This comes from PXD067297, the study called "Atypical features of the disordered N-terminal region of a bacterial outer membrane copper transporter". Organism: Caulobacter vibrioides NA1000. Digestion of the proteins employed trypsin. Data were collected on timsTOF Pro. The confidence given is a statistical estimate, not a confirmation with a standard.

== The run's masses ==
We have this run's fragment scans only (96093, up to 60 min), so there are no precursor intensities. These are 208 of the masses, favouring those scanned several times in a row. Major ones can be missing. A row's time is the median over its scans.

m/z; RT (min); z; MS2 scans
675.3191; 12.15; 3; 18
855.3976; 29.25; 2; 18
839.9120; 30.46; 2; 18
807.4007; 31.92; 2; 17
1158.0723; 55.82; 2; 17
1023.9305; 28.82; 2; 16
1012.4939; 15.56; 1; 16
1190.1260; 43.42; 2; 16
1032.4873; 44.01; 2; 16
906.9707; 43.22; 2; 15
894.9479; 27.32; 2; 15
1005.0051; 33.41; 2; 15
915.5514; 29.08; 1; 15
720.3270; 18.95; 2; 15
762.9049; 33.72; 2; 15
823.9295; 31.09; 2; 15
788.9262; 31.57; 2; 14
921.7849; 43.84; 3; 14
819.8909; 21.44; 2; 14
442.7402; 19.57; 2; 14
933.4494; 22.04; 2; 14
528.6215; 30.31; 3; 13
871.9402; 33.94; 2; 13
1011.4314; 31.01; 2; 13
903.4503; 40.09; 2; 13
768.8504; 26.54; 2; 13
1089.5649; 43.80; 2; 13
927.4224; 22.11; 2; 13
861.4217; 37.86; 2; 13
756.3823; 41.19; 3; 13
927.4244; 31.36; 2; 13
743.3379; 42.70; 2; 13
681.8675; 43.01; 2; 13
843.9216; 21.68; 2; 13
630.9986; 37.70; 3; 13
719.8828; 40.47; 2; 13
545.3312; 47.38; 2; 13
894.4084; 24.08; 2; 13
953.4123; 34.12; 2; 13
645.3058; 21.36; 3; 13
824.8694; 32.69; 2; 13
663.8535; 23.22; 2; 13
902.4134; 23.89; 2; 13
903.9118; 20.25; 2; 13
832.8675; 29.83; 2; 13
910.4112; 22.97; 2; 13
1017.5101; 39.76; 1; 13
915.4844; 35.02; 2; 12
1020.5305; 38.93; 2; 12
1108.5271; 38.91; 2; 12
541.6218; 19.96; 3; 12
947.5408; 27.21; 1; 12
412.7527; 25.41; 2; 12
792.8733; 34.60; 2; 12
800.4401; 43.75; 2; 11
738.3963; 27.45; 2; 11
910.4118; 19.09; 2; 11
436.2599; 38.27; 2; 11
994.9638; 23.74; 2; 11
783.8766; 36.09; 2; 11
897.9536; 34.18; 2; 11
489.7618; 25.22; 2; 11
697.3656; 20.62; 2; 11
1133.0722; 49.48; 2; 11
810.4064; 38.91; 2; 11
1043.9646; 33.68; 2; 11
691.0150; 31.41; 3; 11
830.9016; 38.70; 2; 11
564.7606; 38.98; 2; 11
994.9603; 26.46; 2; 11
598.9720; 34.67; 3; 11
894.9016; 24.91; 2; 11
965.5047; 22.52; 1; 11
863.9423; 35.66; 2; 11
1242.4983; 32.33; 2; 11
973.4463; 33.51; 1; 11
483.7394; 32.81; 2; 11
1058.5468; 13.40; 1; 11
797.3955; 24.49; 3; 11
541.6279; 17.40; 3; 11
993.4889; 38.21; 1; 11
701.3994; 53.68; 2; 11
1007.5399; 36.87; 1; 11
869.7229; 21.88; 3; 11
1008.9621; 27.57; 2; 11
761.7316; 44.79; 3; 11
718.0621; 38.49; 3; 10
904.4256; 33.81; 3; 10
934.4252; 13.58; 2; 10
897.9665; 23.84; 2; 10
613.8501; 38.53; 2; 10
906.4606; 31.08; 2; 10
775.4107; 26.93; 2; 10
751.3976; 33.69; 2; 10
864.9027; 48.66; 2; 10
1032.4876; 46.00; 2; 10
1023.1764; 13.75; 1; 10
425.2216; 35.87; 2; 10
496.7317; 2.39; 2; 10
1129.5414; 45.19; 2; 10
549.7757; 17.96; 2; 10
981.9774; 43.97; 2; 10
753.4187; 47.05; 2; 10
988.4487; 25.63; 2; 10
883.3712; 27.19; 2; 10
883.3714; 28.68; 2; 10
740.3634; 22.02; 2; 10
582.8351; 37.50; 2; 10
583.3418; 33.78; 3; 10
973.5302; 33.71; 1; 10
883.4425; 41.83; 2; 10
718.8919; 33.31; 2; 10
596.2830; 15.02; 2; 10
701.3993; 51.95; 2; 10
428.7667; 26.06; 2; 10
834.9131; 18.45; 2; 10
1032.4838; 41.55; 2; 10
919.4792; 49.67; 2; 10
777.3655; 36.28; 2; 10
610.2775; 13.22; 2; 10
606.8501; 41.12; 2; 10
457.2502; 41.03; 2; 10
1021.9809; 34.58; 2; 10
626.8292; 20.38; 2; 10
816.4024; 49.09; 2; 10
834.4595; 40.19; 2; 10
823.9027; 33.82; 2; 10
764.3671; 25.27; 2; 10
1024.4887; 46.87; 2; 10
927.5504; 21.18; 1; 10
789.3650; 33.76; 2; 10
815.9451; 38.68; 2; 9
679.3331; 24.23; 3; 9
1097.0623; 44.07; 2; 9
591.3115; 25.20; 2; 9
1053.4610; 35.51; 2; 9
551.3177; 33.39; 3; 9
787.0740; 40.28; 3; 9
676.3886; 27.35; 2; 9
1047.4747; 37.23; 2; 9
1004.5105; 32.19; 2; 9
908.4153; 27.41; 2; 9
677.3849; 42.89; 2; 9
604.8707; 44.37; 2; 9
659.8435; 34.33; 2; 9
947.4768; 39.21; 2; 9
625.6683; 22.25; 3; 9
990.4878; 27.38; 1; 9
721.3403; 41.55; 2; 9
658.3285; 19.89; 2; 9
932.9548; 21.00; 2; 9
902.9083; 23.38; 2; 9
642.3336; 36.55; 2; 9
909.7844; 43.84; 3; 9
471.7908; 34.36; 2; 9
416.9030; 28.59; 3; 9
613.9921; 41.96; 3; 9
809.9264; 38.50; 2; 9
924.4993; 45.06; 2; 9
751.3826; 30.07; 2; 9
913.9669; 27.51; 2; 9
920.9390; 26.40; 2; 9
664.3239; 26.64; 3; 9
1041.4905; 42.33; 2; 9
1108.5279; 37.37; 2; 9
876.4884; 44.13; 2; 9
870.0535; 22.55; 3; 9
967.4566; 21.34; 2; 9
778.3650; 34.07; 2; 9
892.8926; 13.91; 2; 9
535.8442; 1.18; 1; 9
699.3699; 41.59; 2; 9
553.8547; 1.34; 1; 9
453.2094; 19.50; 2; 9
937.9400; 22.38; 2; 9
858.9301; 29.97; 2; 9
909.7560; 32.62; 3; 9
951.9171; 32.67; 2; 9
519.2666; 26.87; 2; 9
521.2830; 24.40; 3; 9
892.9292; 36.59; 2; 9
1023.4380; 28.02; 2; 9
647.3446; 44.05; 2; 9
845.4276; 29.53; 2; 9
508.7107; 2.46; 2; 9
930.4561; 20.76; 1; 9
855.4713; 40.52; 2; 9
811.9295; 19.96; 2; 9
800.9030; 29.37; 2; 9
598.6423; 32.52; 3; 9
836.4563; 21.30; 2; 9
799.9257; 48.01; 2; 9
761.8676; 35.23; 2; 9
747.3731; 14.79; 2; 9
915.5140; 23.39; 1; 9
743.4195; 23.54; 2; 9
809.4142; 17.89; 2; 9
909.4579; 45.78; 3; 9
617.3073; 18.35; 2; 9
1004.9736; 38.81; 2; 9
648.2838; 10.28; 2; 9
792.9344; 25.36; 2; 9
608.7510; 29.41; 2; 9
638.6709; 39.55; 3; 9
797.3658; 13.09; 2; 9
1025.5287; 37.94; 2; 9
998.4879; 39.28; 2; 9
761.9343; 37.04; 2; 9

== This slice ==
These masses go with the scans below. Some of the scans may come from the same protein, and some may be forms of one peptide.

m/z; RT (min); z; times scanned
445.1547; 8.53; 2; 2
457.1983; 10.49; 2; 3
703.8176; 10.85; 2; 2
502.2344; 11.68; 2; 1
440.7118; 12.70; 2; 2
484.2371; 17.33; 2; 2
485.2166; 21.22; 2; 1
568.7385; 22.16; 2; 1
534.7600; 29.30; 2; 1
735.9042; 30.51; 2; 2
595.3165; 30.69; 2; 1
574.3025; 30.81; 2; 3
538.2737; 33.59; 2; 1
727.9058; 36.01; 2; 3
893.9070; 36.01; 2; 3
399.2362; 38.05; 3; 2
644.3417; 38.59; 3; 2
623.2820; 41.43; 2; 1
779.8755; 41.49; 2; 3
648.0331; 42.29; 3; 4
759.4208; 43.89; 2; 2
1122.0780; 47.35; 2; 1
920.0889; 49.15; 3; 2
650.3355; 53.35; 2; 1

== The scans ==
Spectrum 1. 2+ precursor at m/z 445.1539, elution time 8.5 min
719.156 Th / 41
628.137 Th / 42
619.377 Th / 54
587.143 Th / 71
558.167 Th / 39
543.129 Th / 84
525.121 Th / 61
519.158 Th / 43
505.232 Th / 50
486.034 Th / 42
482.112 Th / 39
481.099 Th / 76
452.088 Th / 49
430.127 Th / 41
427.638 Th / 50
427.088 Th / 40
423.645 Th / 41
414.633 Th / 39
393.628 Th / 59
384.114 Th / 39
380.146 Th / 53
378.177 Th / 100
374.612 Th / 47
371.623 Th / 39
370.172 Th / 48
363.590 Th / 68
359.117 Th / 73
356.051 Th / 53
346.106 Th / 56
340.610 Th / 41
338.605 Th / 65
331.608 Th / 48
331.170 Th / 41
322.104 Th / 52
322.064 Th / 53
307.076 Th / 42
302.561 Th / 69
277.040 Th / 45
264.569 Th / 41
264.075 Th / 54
Peptide call: no reliable match

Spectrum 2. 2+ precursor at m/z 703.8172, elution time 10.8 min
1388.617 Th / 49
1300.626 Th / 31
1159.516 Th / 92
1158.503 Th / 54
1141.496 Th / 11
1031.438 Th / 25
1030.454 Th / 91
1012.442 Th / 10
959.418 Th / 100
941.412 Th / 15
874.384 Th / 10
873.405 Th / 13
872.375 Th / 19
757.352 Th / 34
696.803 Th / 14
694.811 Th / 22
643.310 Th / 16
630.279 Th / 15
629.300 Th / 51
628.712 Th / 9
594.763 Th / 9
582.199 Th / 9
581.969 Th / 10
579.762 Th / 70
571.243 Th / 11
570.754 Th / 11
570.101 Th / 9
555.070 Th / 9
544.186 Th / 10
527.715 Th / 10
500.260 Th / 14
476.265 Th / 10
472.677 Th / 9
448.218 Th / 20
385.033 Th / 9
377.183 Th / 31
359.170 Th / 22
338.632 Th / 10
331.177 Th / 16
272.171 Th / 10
Peptide call: FTQASDQENNPR
Posterior probability: 0.99
Source protein: TonB-dependent receptor (CCNA_03574, A0A0H3CDQ6)
Annotated peaks:
959.418 → y8
1030.454 → y9
579.762 → y10 2+
1158.503 → y10
629.300 → y5
757.352 → y6
377.183 → b3
694.811 → precursor-H2O 2+
359.170 → b3-H2O
448.218 → b4
872.375 → y7
941.412 → y8-H2O
630.279 → y11 2+
500.260 → y4
570.754 → y10-H2O 2+
1141.496 → y10-NH3
571.243 → y10-NH3 2+
1012.442 → y9-H2O
272.171 → y2

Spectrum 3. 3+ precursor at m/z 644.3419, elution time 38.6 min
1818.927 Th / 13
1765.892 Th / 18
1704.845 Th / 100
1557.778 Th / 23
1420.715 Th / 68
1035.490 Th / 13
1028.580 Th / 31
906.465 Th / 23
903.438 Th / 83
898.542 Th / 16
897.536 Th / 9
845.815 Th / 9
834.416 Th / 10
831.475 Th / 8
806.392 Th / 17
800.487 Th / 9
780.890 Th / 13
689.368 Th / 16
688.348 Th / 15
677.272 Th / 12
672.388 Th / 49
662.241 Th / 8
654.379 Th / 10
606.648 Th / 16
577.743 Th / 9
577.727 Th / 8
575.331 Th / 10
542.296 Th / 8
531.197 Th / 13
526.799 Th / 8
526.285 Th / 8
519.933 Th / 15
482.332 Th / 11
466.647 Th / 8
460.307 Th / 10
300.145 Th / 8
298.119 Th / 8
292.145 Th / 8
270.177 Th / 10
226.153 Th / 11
Peptide call: LLFHYNDMPKPDLTVK
Posterior probability: 0.99
Source protein: Cytochrome c oxidase subunit 2 (coxB, A0A0H3CF54)
Annotated peaks:
1704.845 → y14
903.438 → b7
1420.715 → y12
672.388 → y6
1028.580 → y9
1557.778 → y13
606.648 → y15 3+
519.933 → y13 3+
226.153 → int PK
834.416 → b14-H2O 2+
654.379 → y6-H2O
575.331 → y5
460.307 → y4
897.536 → y8
800.487 → y7
526.285 → int PDLTV

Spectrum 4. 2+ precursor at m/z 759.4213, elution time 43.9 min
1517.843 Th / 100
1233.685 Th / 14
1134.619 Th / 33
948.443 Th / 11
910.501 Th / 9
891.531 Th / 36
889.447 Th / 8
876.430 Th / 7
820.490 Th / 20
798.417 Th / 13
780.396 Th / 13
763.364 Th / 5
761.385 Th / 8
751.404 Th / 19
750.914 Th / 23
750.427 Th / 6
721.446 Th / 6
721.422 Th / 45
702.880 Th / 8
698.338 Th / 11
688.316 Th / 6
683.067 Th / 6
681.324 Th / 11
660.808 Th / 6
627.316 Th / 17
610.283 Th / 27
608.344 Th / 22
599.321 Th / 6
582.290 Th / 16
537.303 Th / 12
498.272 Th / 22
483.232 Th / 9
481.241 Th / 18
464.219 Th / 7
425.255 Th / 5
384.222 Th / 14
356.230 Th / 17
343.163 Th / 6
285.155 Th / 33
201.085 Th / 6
Peptide call: LGNVNEAVLANYLK
Posterior probability: 0.99
Source protein: Flagellar motor switch protein FliG (fliG, Q04955)
Annotated peaks:
1517.843 → precursor
721.422 → y6
891.531 → y8
285.155 → b3
1134.619 → y10
610.283 → b6-NH3
750.914 → precursor-NH3 2+
608.344 → y5
498.272 → b5
820.490 → y7
481.241 → b5-NH3
356.230 → a4
627.316 → b6
384.222 → b4
1233.685 → y11
780.396 → b8-NH3
537.303 → y4
681.324 → b7-NH3
698.338 → b7
910.501 → b9
702.880 → y13 2+
750.427 → precursor-H2O 2+
343.163 → int VNE

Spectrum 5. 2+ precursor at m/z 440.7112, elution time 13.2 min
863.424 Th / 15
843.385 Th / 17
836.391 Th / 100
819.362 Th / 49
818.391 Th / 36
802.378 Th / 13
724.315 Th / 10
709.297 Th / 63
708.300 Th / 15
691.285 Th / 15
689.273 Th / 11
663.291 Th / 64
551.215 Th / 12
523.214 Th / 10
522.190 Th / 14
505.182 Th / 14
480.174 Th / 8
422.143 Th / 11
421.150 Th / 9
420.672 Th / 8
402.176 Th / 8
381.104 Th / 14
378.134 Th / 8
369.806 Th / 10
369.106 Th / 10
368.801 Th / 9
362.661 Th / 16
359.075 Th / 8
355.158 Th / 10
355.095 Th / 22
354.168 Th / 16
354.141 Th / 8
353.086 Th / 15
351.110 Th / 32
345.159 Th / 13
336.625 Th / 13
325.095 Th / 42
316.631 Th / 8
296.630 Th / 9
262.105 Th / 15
Peptide call: unassigned

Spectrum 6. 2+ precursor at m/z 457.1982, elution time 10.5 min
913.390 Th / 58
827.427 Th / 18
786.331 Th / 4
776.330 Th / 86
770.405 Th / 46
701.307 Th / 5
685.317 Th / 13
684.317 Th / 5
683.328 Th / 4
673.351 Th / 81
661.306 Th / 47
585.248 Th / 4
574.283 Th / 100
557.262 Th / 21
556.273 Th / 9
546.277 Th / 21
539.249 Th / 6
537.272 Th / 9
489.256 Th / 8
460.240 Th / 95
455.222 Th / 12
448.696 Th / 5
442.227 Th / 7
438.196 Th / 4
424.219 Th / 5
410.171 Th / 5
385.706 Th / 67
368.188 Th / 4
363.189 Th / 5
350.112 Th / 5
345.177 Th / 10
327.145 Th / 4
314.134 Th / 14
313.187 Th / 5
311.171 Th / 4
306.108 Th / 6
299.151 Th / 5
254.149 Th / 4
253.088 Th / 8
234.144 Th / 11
Peptide call: HDDGGAWR
Posterior probability: 0.99
Source protein: Riboflavin synthase (CCNA_00930, A0A0H3C6P4)
Annotated peaks:
776.330 → y7
913.390 → precursor
661.306 → y6
546.277 → y5
489.256 → y4
350.112 → b3-H2O
Likely co-fragmented peptide: SGPVNPESK/2 at m/z 457.73, with y2 234.144, y3 363.189, b5 455.222, y4 460.240, y5 574.283, y6 673.351, y7 770.405, y8 827.427

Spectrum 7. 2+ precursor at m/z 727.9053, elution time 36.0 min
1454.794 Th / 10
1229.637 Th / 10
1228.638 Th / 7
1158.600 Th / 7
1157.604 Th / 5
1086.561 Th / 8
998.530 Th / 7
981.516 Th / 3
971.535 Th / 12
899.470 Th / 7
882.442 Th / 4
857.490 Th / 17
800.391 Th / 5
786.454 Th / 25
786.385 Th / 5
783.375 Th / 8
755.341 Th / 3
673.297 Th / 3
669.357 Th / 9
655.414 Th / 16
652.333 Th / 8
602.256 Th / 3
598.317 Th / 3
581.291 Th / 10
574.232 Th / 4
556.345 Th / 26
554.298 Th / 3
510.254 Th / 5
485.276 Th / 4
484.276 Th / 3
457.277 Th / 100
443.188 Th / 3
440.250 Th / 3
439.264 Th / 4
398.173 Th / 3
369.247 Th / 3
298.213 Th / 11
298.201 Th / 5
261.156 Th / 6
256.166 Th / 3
Peptide call: LLAADNAMVVPVNK
Posterior probability: 0.99
Source protein: Cytochrome c oxidase subunit 2 (coxB, A0A0H3CF54)
Annotated peaks:
457.277 → y4
556.345 → y5
786.454 → y7
857.490 → y8
655.414 → y6
971.535 → y9
298.213 → b3
1454.794 → precursor
1229.637 → y12 isotope
581.291 → b6-NH3
669.357 → b7
783.375 → b8-NH3
652.333 → b7-NH3
1086.561 → y10
1228.638 → y12
899.470 → b9
998.530 → b10
261.156 → y2
800.391 → b8
1157.604 → y11
882.442 → b9-NH3
439.264 → y4-H2O
484.276 → b5
440.250 → y4-NH3
598.317 → b6
256.166 → int LAA
981.516 → b10-NH3
369.247 → b4

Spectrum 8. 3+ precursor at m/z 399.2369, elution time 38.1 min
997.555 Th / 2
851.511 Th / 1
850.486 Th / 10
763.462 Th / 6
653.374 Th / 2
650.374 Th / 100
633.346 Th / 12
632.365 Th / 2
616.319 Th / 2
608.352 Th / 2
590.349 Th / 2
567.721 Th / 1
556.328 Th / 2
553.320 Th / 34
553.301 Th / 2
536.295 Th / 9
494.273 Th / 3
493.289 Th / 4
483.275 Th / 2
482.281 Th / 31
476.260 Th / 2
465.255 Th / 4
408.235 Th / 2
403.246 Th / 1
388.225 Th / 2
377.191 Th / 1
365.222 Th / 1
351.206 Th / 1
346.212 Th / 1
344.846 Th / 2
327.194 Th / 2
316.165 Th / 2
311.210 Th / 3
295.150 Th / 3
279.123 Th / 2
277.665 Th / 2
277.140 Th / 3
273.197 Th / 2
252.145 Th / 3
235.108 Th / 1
Peptide call: VVFSLPAGLHR
Posterior probability: 0.99
Source protein: Riboflavin synthase (CCNA_00930, A0A0H3C6P4)
Annotated peaks:
650.374 → y6
553.320 → y5
482.281 → y4
633.346 → y6-NH3
850.486 → y8
536.295 → y5-NH3
763.462 → y7
465.255 → y4-NH3
295.150 → y2-NH3
476.260 → int PAGLH
408.235 → y3-NH3
997.555 → y9
346.212 → b3
235.108 → int FS

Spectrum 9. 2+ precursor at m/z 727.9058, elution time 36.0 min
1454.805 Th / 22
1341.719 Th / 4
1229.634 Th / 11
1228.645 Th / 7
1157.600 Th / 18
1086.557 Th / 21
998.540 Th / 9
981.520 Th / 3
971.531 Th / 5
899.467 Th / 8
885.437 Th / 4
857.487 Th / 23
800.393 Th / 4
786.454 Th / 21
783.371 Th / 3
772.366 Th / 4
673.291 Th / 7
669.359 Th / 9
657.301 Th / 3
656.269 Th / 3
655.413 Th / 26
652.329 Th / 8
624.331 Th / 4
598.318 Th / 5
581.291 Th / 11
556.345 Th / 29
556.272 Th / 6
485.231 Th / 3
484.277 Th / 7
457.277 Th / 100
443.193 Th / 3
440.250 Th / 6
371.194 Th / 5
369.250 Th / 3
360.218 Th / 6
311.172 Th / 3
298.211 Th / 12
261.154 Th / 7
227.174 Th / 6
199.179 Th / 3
The same precursor as scan 7 and at about the same time. Recurring here: scan 7's y5, y6, y7, y8, y9, y10, y11 and y12.
Peptide call: LLAADNAMVVPVNK
Posterior probability: 0.99
Source protein: Cytochrome c oxidase subunit 2 (coxB, A0A0H3CF54)
Annotated peaks:
457.277 → y4
556.345 → y5
655.413 → y6
857.487 → y8
1454.805 → precursor
786.454 → y7
1086.557 → y10
1157.600 → y11
298.211 → b3
581.291 → b6-NH3
998.540 → b10
669.359 → b7
899.467 → b9
652.329 → b7-NH3
1228.645 → y12
261.154 → y2
484.277 → b5
360.218 → y3
227.174 → b2
440.250 → y4-NH3
971.531 → y9
371.194 → int LAAD
598.318 → b6
800.393 → b8
1341.719 → y13
199.179 → a2
783.371 → b8-NH3
311.172 → int PVN
981.520 → b10-NH3
369.250 → b4

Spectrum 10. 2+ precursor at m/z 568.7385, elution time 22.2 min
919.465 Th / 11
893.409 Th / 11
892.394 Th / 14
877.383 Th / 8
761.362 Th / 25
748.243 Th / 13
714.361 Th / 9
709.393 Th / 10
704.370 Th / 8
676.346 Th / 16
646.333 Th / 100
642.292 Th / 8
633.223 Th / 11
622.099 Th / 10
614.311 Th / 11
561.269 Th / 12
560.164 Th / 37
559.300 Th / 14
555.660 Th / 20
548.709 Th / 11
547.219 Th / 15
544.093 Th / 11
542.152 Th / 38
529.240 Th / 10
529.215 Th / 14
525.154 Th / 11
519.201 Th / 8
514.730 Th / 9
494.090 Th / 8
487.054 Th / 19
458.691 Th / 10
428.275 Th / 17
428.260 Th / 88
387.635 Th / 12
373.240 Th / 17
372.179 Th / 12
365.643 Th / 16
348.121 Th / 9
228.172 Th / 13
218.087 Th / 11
Peptide call: EDMDSMGPVR
Posterior probability: 0.99
Source protein: Flagellar motor switch protein FliG (fliG, Q04955)
Annotated peaks:
646.333 → y6
428.260 → y4
560.164 → b5-H2O
761.362 → y7
559.300 → y5
892.394 → y8
372.179 → y7-H2O 2+
348.121 → a3

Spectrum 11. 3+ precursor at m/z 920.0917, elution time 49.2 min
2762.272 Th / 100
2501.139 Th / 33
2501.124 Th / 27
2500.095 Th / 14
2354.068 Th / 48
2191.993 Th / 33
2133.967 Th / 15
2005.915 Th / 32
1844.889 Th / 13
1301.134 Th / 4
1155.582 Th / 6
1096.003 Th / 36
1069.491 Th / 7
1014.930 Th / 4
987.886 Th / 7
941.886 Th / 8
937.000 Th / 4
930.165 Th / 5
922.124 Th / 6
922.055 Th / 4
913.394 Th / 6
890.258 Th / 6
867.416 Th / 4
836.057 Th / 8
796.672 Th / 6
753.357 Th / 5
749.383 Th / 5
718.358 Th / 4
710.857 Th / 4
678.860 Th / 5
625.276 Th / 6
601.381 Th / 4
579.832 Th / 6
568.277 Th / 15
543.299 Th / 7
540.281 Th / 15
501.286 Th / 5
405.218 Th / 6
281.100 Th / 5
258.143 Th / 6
Peptide call: TGVFYGQC(cam)SELC(cam)GVDHAFMPIEIK
Posterior probability: 0.90
Source protein: Cytochrome c oxidase subunit 2 (coxB, A0A0H3CF54)
Annotated peaks:
2354.068 → y20
1096.003 → y19 2+
2005.915 → y17
2501.124 → y21
2133.967 → y18
540.281 → a5
568.277 → b5
543.299 → y9 2+
258.143 → b3
405.218 → b4
913.394 → b8
753.357 → b7
678.860 → y12 2+
1014.930 → b18 2+

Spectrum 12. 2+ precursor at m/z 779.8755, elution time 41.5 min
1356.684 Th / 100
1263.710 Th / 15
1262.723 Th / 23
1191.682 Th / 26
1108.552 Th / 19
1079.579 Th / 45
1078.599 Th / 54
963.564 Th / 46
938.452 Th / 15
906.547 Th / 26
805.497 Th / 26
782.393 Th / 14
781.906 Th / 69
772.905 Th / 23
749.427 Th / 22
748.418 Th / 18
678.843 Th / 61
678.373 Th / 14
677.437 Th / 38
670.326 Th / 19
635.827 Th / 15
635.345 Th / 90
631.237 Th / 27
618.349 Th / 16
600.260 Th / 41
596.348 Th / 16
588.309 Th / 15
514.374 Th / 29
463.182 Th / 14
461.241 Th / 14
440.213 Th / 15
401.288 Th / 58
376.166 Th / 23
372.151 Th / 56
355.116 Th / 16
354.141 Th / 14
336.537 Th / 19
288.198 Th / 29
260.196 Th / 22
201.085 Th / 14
Peptide call: DSPYNAYLPYDIK
Posterior probability: 0.90
Source protein: TonB-dependent receptor (CCNA_03574, A0A0H3CDQ6)
Annotated peaks:
1356.684 → y11
635.345 → y5
678.843 → y11 2+
631.237 → b6-NH3
260.196 → y2
670.326 → y11-NH3 2+
748.418 → y6
463.182 → b4

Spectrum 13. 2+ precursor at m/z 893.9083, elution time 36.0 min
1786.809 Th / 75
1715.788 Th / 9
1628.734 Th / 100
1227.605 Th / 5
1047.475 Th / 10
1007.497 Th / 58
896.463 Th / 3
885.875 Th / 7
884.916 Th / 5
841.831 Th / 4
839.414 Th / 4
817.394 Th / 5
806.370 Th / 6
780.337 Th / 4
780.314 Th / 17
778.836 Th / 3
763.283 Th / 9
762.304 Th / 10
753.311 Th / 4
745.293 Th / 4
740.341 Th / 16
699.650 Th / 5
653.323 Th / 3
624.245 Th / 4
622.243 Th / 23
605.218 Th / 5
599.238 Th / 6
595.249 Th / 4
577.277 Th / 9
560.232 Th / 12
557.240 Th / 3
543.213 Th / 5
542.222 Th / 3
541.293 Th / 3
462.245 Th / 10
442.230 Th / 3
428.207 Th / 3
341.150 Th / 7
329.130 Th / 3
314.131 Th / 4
Peptide call: unknown

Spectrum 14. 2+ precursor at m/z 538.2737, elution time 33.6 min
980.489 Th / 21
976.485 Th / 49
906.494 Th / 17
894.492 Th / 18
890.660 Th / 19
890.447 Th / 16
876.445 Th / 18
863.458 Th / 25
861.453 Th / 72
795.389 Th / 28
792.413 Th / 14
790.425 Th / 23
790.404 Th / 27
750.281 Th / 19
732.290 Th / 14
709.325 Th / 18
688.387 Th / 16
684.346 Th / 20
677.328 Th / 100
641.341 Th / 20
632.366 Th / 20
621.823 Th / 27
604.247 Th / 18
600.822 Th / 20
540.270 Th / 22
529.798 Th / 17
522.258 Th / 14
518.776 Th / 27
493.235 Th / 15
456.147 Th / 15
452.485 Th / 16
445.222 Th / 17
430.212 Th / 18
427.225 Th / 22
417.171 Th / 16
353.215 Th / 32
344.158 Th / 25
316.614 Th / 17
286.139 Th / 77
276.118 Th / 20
Peptide call: VDALMEEIR
Posterior probability: 0.99
Source protein: Flagellar motor switch protein FliG (fliG, Q04955)
Annotated peaks:
677.328 → y5
286.139 → b3
861.453 → y7
976.485 → y8
790.404 → y6

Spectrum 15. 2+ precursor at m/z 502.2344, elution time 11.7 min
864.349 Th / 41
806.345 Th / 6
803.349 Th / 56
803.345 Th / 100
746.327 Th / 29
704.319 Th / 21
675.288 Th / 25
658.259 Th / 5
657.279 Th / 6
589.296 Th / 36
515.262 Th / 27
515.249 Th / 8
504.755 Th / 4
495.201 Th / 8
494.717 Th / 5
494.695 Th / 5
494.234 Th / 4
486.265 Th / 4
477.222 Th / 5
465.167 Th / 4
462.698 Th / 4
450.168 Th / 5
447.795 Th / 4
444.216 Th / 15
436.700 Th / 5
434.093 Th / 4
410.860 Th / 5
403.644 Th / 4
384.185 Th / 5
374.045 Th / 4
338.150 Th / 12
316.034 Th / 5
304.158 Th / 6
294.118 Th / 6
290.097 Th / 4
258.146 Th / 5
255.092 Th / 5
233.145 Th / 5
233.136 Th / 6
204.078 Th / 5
Peptide call: TVGAC(cam)APDGR
Posterior probability: 0.99
Source protein: Riboflavin synthase (CCNA_00930, A0A0H3C6P4)
Annotated peaks:
803.345 → y8
746.327 → y7
515.262 → y5
675.288 → y6
444.216 → y4
338.150 → y6 2+
657.279 → y6-H2O
658.259 → y6-NH3
258.146 → b3

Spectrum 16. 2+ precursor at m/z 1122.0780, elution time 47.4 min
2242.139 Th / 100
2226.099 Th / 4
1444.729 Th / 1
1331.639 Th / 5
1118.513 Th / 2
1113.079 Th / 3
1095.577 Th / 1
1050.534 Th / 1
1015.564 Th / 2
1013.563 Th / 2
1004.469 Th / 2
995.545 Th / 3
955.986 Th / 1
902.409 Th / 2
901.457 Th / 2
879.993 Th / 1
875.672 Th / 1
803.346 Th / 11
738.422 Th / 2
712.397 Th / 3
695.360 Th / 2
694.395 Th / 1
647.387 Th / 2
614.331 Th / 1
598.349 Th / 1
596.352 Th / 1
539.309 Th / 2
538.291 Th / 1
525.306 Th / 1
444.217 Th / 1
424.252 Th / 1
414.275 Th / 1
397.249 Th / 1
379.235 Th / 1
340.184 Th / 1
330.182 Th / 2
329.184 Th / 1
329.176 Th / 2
Peptide call: GSIALNGVSLTLNTVGAC(cam)APDGR
Posterior probability: 0.90
Source protein: Riboflavin synthase (CCNA_00930, A0A0H3C6P4)
Annotated peaks:
803.346 → y8
1331.639 → y13
995.545 → b11-H2O
712.397 → b8
1113.079 → precursor-H2O 2+
902.409 → y9
1013.563 → b11
695.360 → b8-NH3
901.457 → y18 2+
694.395 → b8-H2O
1444.729 → y14
444.217 → y4
538.291 → b6-H2O
329.184 → b4
424.252 → b5-H2O

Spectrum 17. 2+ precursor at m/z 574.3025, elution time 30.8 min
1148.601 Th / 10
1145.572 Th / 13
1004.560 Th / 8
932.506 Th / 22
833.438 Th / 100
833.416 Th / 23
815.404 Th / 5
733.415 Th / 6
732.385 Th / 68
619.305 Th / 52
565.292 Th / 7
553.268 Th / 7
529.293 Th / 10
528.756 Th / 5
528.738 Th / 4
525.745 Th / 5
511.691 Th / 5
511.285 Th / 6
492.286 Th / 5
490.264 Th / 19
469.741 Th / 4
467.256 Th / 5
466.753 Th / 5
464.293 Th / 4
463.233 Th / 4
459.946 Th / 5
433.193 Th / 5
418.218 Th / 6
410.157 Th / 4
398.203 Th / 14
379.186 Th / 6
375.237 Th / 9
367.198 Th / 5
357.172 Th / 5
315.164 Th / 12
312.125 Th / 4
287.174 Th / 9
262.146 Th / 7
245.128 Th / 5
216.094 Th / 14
Peptide call: SGAVTLEDLSR
Posterior probability: 0.99
Source protein: TonB-dependent receptor (CCNA_03574, A0A0H3CDQ6)
Annotated peaks:
833.438 → y7
732.385 → y6
619.305 → y5
932.506 → y8
490.264 → y4
216.094 → b3
398.203 → b5-H2O
315.164 → b4
529.293 → b6
375.237 → y3
565.292 → precursor-H2O 2+
262.146 → y2
511.285 → b6-H2O
245.128 → y2-NH3
467.256 → y8 2+ isotope
466.753 → y8 2+

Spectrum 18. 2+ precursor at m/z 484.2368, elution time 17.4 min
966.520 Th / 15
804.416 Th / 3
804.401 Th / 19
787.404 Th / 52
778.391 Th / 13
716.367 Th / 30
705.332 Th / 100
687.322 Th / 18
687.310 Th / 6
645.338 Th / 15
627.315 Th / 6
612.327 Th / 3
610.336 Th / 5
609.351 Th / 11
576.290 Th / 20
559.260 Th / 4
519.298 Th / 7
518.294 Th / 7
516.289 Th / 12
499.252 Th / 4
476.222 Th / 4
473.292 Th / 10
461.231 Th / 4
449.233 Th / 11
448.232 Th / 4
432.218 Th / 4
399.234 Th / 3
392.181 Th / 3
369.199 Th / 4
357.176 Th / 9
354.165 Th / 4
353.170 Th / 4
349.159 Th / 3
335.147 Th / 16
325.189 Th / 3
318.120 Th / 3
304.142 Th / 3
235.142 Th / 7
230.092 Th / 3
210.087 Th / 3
Peptide call: YVEQLC(cam)R
Posterior probability: 0.99
Source protein: Riboflavin synthase (CCNA_00930, A0A0H3C6P4)
Annotated peaks:
705.332 → y5
576.290 → y4
804.401 → y6
687.322 → y5-H2O
335.147 → y2
357.176 → int VEQ
235.142 → a2
353.170 → y5 2+
448.232 → y3
559.260 → y4-NH3
318.120 → y2-NH3
392.181 → b3

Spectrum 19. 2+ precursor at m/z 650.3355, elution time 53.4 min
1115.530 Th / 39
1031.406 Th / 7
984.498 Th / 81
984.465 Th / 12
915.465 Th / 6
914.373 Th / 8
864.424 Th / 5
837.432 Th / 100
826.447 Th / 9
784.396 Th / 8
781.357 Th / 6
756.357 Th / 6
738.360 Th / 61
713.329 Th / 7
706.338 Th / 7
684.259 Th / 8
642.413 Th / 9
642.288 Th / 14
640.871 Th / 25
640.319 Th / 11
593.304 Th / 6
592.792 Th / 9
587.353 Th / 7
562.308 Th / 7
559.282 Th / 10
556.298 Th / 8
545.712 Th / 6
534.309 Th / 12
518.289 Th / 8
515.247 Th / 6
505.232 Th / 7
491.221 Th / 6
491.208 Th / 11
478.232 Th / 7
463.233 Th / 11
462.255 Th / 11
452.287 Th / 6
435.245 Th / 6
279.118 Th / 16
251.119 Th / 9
Peptide call: ALMFVFEDLSK
Posterior probability: 0.99
Source protein: Flagellar motor switch protein FliG (fliG, Q04955)
Annotated peaks:
837.432 → y7
984.498 → y8
738.360 → y6
1115.530 → y9
534.309 → a5
462.255 → y4
463.233 → b4
491.208 → int VFED
562.308 → b5

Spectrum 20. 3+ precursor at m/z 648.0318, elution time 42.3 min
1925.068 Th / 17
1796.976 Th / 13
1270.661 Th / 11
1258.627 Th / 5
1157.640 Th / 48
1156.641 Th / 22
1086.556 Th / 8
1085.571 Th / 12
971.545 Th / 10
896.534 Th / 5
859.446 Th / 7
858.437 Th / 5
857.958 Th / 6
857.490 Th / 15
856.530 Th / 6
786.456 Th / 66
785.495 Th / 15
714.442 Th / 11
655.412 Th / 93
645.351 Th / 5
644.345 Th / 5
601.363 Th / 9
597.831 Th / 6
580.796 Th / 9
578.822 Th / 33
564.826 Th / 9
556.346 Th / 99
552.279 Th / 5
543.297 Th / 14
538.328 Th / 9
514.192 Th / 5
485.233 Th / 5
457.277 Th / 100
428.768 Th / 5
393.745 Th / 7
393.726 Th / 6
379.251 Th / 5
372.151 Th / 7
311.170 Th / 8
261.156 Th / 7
Against scan 9, this peptide measures about 487.28 Da heavier. Shared peaks include that scan's y2, y4, y5, y6, y7, y8 and y10. Shifted by that mass: scan 9's b2 to 714.442 (b6 here), b3 to 785.495 (b7 here), b4 to 856.530 (b8 here), b5 to 971.545 (b9 here), b7 to 1156.641 (b11 here).
Peptide call: KVPYLLAADNAMVVPVNK
Posterior probability: 0.99
Source protein: Cytochrome c oxidase subunit 2 (coxB, A0A0H3CF54)
Annotated peaks:
457.277 → y4
556.346 → y5
655.412 → y6
786.456 → y7
578.822 → b11 2+
1156.641 → b11
857.490 → y8
785.495 → b7
543.297 → b10 2+
1796.976 → y17-NH3
1270.661 → b12-NH3
714.442 → b6
971.545 → b9
601.363 → b5
1086.556 → y10
311.170 → int PVN
261.156 → y2
372.151 → int AADN
857.958 → y16 2+
856.530 → b8
393.726 → y7 2+
644.345 → b12 2+
428.768 → b8 2+

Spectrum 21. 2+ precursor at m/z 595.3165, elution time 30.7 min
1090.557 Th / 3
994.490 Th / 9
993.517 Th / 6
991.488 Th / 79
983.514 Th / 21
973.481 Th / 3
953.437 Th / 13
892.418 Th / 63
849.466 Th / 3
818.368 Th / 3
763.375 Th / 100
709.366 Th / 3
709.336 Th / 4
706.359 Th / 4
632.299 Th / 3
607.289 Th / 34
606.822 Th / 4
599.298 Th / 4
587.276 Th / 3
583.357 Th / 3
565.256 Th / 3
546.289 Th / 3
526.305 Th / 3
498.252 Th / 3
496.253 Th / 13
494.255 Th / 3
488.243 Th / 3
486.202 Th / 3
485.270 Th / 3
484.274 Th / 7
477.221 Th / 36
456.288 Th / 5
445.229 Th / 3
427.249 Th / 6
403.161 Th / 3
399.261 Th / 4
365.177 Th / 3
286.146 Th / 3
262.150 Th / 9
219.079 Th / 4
Peptide call: none found

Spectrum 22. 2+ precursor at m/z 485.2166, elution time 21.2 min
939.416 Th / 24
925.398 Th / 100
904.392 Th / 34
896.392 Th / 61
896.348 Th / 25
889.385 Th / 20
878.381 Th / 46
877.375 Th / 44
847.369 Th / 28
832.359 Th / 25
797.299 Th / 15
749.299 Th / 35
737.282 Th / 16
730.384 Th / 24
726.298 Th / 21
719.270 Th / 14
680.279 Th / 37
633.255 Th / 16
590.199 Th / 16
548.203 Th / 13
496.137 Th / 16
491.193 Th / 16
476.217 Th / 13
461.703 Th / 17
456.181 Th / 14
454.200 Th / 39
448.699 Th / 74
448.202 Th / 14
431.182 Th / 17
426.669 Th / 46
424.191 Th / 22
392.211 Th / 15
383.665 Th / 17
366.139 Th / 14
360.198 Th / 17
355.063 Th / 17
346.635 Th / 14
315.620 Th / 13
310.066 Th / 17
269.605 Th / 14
Peptide call: not identified

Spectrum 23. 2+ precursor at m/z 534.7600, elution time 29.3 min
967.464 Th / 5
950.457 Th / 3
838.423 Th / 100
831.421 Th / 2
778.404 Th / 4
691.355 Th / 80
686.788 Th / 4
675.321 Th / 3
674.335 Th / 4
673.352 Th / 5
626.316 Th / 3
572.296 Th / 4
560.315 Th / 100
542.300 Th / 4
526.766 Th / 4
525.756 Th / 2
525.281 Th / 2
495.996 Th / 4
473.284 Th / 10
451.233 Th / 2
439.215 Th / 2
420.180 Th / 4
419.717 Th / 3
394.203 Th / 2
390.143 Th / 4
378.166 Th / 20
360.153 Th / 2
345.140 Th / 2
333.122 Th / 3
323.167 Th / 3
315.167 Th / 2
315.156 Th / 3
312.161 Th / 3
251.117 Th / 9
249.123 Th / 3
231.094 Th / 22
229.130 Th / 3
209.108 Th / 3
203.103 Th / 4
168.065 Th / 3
Peptide call: TEFMSNLAR
Posterior probability: 0.99
Source protein: Flagellar motor switch protein FliG (fliG, Q04955)
Annotated peaks:
560.315 → y5
838.423 → y7
691.355 → y6
231.094 → b2
378.166 → b3
473.284 → y4
967.464 → y8
674.335 → y6-NH3
203.103 → a2
542.300 → y5-H2O
333.122 → int MSN
229.130 → y2-NH3
419.717 → y7 2+
315.167 → int SNL
360.153 → b3-H2O
525.756 → precursor-H2O 2+

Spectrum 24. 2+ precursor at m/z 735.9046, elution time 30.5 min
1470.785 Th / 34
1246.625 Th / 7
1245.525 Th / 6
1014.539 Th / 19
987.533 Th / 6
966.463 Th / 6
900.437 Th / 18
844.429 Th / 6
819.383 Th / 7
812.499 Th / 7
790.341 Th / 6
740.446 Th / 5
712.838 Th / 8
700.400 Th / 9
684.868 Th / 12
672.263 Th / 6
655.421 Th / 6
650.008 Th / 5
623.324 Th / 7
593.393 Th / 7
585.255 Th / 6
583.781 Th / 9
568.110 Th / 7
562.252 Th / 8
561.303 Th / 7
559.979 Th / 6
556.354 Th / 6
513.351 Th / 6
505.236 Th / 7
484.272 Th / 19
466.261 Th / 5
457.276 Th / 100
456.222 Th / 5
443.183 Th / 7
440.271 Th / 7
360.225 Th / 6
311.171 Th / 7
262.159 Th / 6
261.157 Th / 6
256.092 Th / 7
Against scan 9, this peptide measures about 16.00 Da heavier. Shared peaks include that scan's b5, y2, y3, y4, y5 and y6. Shifted by that mass: that scan's b10 to 1014.539, y9 to 987.533.
Peptide call: LLAADNAM(ox)VVPVNK
Posterior probability: 0.85
Source protein: Cytochrome c oxidase subunit 2 (coxB, A0A0H3CF54)
Annotated peaks:
457.276 → y4
484.272 → b5
1014.539 → b10
311.171 → int PVN
360.225 → y3
261.157 → y2
556.354 → y5
987.533 → y9
655.421 → y6
466.261 → b5-H2O

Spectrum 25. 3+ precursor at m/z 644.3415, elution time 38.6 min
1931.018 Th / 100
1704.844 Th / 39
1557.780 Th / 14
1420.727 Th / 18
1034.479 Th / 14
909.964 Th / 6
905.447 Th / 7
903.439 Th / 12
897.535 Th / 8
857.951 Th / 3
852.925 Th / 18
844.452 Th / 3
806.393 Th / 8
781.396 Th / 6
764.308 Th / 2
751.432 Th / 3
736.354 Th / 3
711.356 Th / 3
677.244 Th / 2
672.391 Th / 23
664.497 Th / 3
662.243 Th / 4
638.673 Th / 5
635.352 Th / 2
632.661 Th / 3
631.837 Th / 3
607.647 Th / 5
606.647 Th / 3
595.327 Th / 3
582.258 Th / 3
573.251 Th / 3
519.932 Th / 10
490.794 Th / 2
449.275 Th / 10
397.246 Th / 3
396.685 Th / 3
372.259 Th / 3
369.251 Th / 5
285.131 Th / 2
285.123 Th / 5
The same precursor as scan 3 and at about the same time. The peaks in common include scan 3's b7, y6, y8, y12, y13, y13 3+, y14 and y15 3+.
Peptide call: LLFHYNDMPKPDLTVK
Posterior probability: 0.90
Source protein: Cytochrome c oxidase subunit 2 (coxB, A0A0H3CF54)
Annotated peaks:
1931.018 → precursor
1704.844 → y14
672.391 → y6
852.925 → y14 2+
1420.727 → y12
1034.479 → b8
1557.780 → y13
903.439 → b7
519.932 → y13 3+
449.275 → y8 2+
897.535 → y8
638.673 → precursor-NH3 3+
736.354 → b12 2+
606.647 → y15 3+

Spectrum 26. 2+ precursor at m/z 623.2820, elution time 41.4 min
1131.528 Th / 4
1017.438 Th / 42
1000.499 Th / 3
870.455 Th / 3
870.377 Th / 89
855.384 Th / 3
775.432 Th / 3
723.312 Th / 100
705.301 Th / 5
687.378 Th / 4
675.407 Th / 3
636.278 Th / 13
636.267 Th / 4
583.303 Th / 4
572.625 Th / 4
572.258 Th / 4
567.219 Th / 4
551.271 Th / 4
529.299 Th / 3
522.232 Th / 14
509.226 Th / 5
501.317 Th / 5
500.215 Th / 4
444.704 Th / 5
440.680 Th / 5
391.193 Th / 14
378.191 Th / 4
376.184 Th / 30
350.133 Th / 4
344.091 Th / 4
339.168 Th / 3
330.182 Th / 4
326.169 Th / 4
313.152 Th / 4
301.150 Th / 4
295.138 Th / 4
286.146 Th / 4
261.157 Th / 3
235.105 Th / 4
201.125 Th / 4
Peptide call: DLFFSNMSER
Posterior probability: 0.99
Source protein: Flagellar motor switch protein FliG (fliG, Q04955)
Annotated peaks:
723.312 → y6
870.377 → y7
1017.438 → y8
376.184 → b3
391.193 → y3
522.232 → y4
636.278 → y5
705.301 → y6-H2O
509.226 → y8 2+
201.125 → a2
235.105 → int FS
500.215 → y8-H2O 2+
286.146 → y2-H2O
261.157 → int LF
855.384 → b7

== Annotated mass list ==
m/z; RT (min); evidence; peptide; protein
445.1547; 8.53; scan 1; no label; -
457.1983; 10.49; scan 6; HDDGGAWR; Riboflavin synthase (A0A0H3C6P4)
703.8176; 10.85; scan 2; FTQASDQENNPR; TonB-dependent receptor (A0A0H3CDQ6)
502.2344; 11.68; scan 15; TVGAC(cam)APDGR; Riboflavin synthase (A0A0H3C6P4)
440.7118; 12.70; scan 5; no label; -
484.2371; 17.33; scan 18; YVEQLC(cam)R; Riboflavin synthase (A0A0H3C6P4)
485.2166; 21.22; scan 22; no label; -
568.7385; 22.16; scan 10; EDMDSMGPVR; fliG
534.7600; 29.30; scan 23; TEFMSNLAR; fliG
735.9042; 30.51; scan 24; LLAADNAM(ox)VVPVNK; coxB
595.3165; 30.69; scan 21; no label; -
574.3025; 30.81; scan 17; SGAVTLEDLSR; TonB-dependent receptor (A0A0H3CDQ6)
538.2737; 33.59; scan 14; VDALMEEIR; fliG
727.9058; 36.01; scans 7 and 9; LLAADNAMVVPVNK; coxB
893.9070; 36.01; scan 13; no label; -
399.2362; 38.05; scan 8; VVFSLPAGLHR; Riboflavin synthase (A0A0H3C6P4)
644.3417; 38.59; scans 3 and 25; LLFHYNDMPKPDLTVK; coxB
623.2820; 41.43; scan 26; DLFFSNMSER; fliG
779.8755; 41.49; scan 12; DSPYNAYLPYDIK; TonB-dependent receptor (A0A0H3CDQ6)
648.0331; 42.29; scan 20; KVPYLLAADNAMVVPVNK; coxB
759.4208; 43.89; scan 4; LGNVNEAVLANYLK; fliG
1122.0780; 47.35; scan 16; GSIALNGVSLTLNTVGAC(cam)APDGR; Riboflavin synthase (A0A0H3C6P4)
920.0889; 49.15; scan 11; TGVFYGQC(cam)SELC(cam)GVDHAFMPIEIK; coxB
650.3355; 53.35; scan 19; ALMFVFEDLSK; fliG

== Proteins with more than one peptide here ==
- Scans 2, 12 and 17: 3 peptides of TonB-dependent receptor (CCNA_03574, A0A0H3CDQ6). These scans cover residues 76-86, 444-456 and 702-713 of its 800 residues.
- Scans 3, 7, 9, 11, 20, 24 and 25: 4 peptides of Cytochrome c oxidase subunit 2 (coxB, A0A0H3CF54). These scans cover residues 124-139, 173-190 and 231-254 of its 309 residues.
- Scans 4, 10, 14, 19, 23 and 26: 6 peptides of Flagellar motor switch protein FliG (fliG, Q04955). These scans cover residues 97-105, 116-129, 187-195, 237-247, 278-287 and 294-303 of its 340 residues.
- Scans 6, 8, 15, 16 and 18: 5 peptides of Riboflavin synthase (CCNA_00930, A0A0H3C6P4). These scans cover residues 112-130, 136-158 and 194-200 of its 205 residues.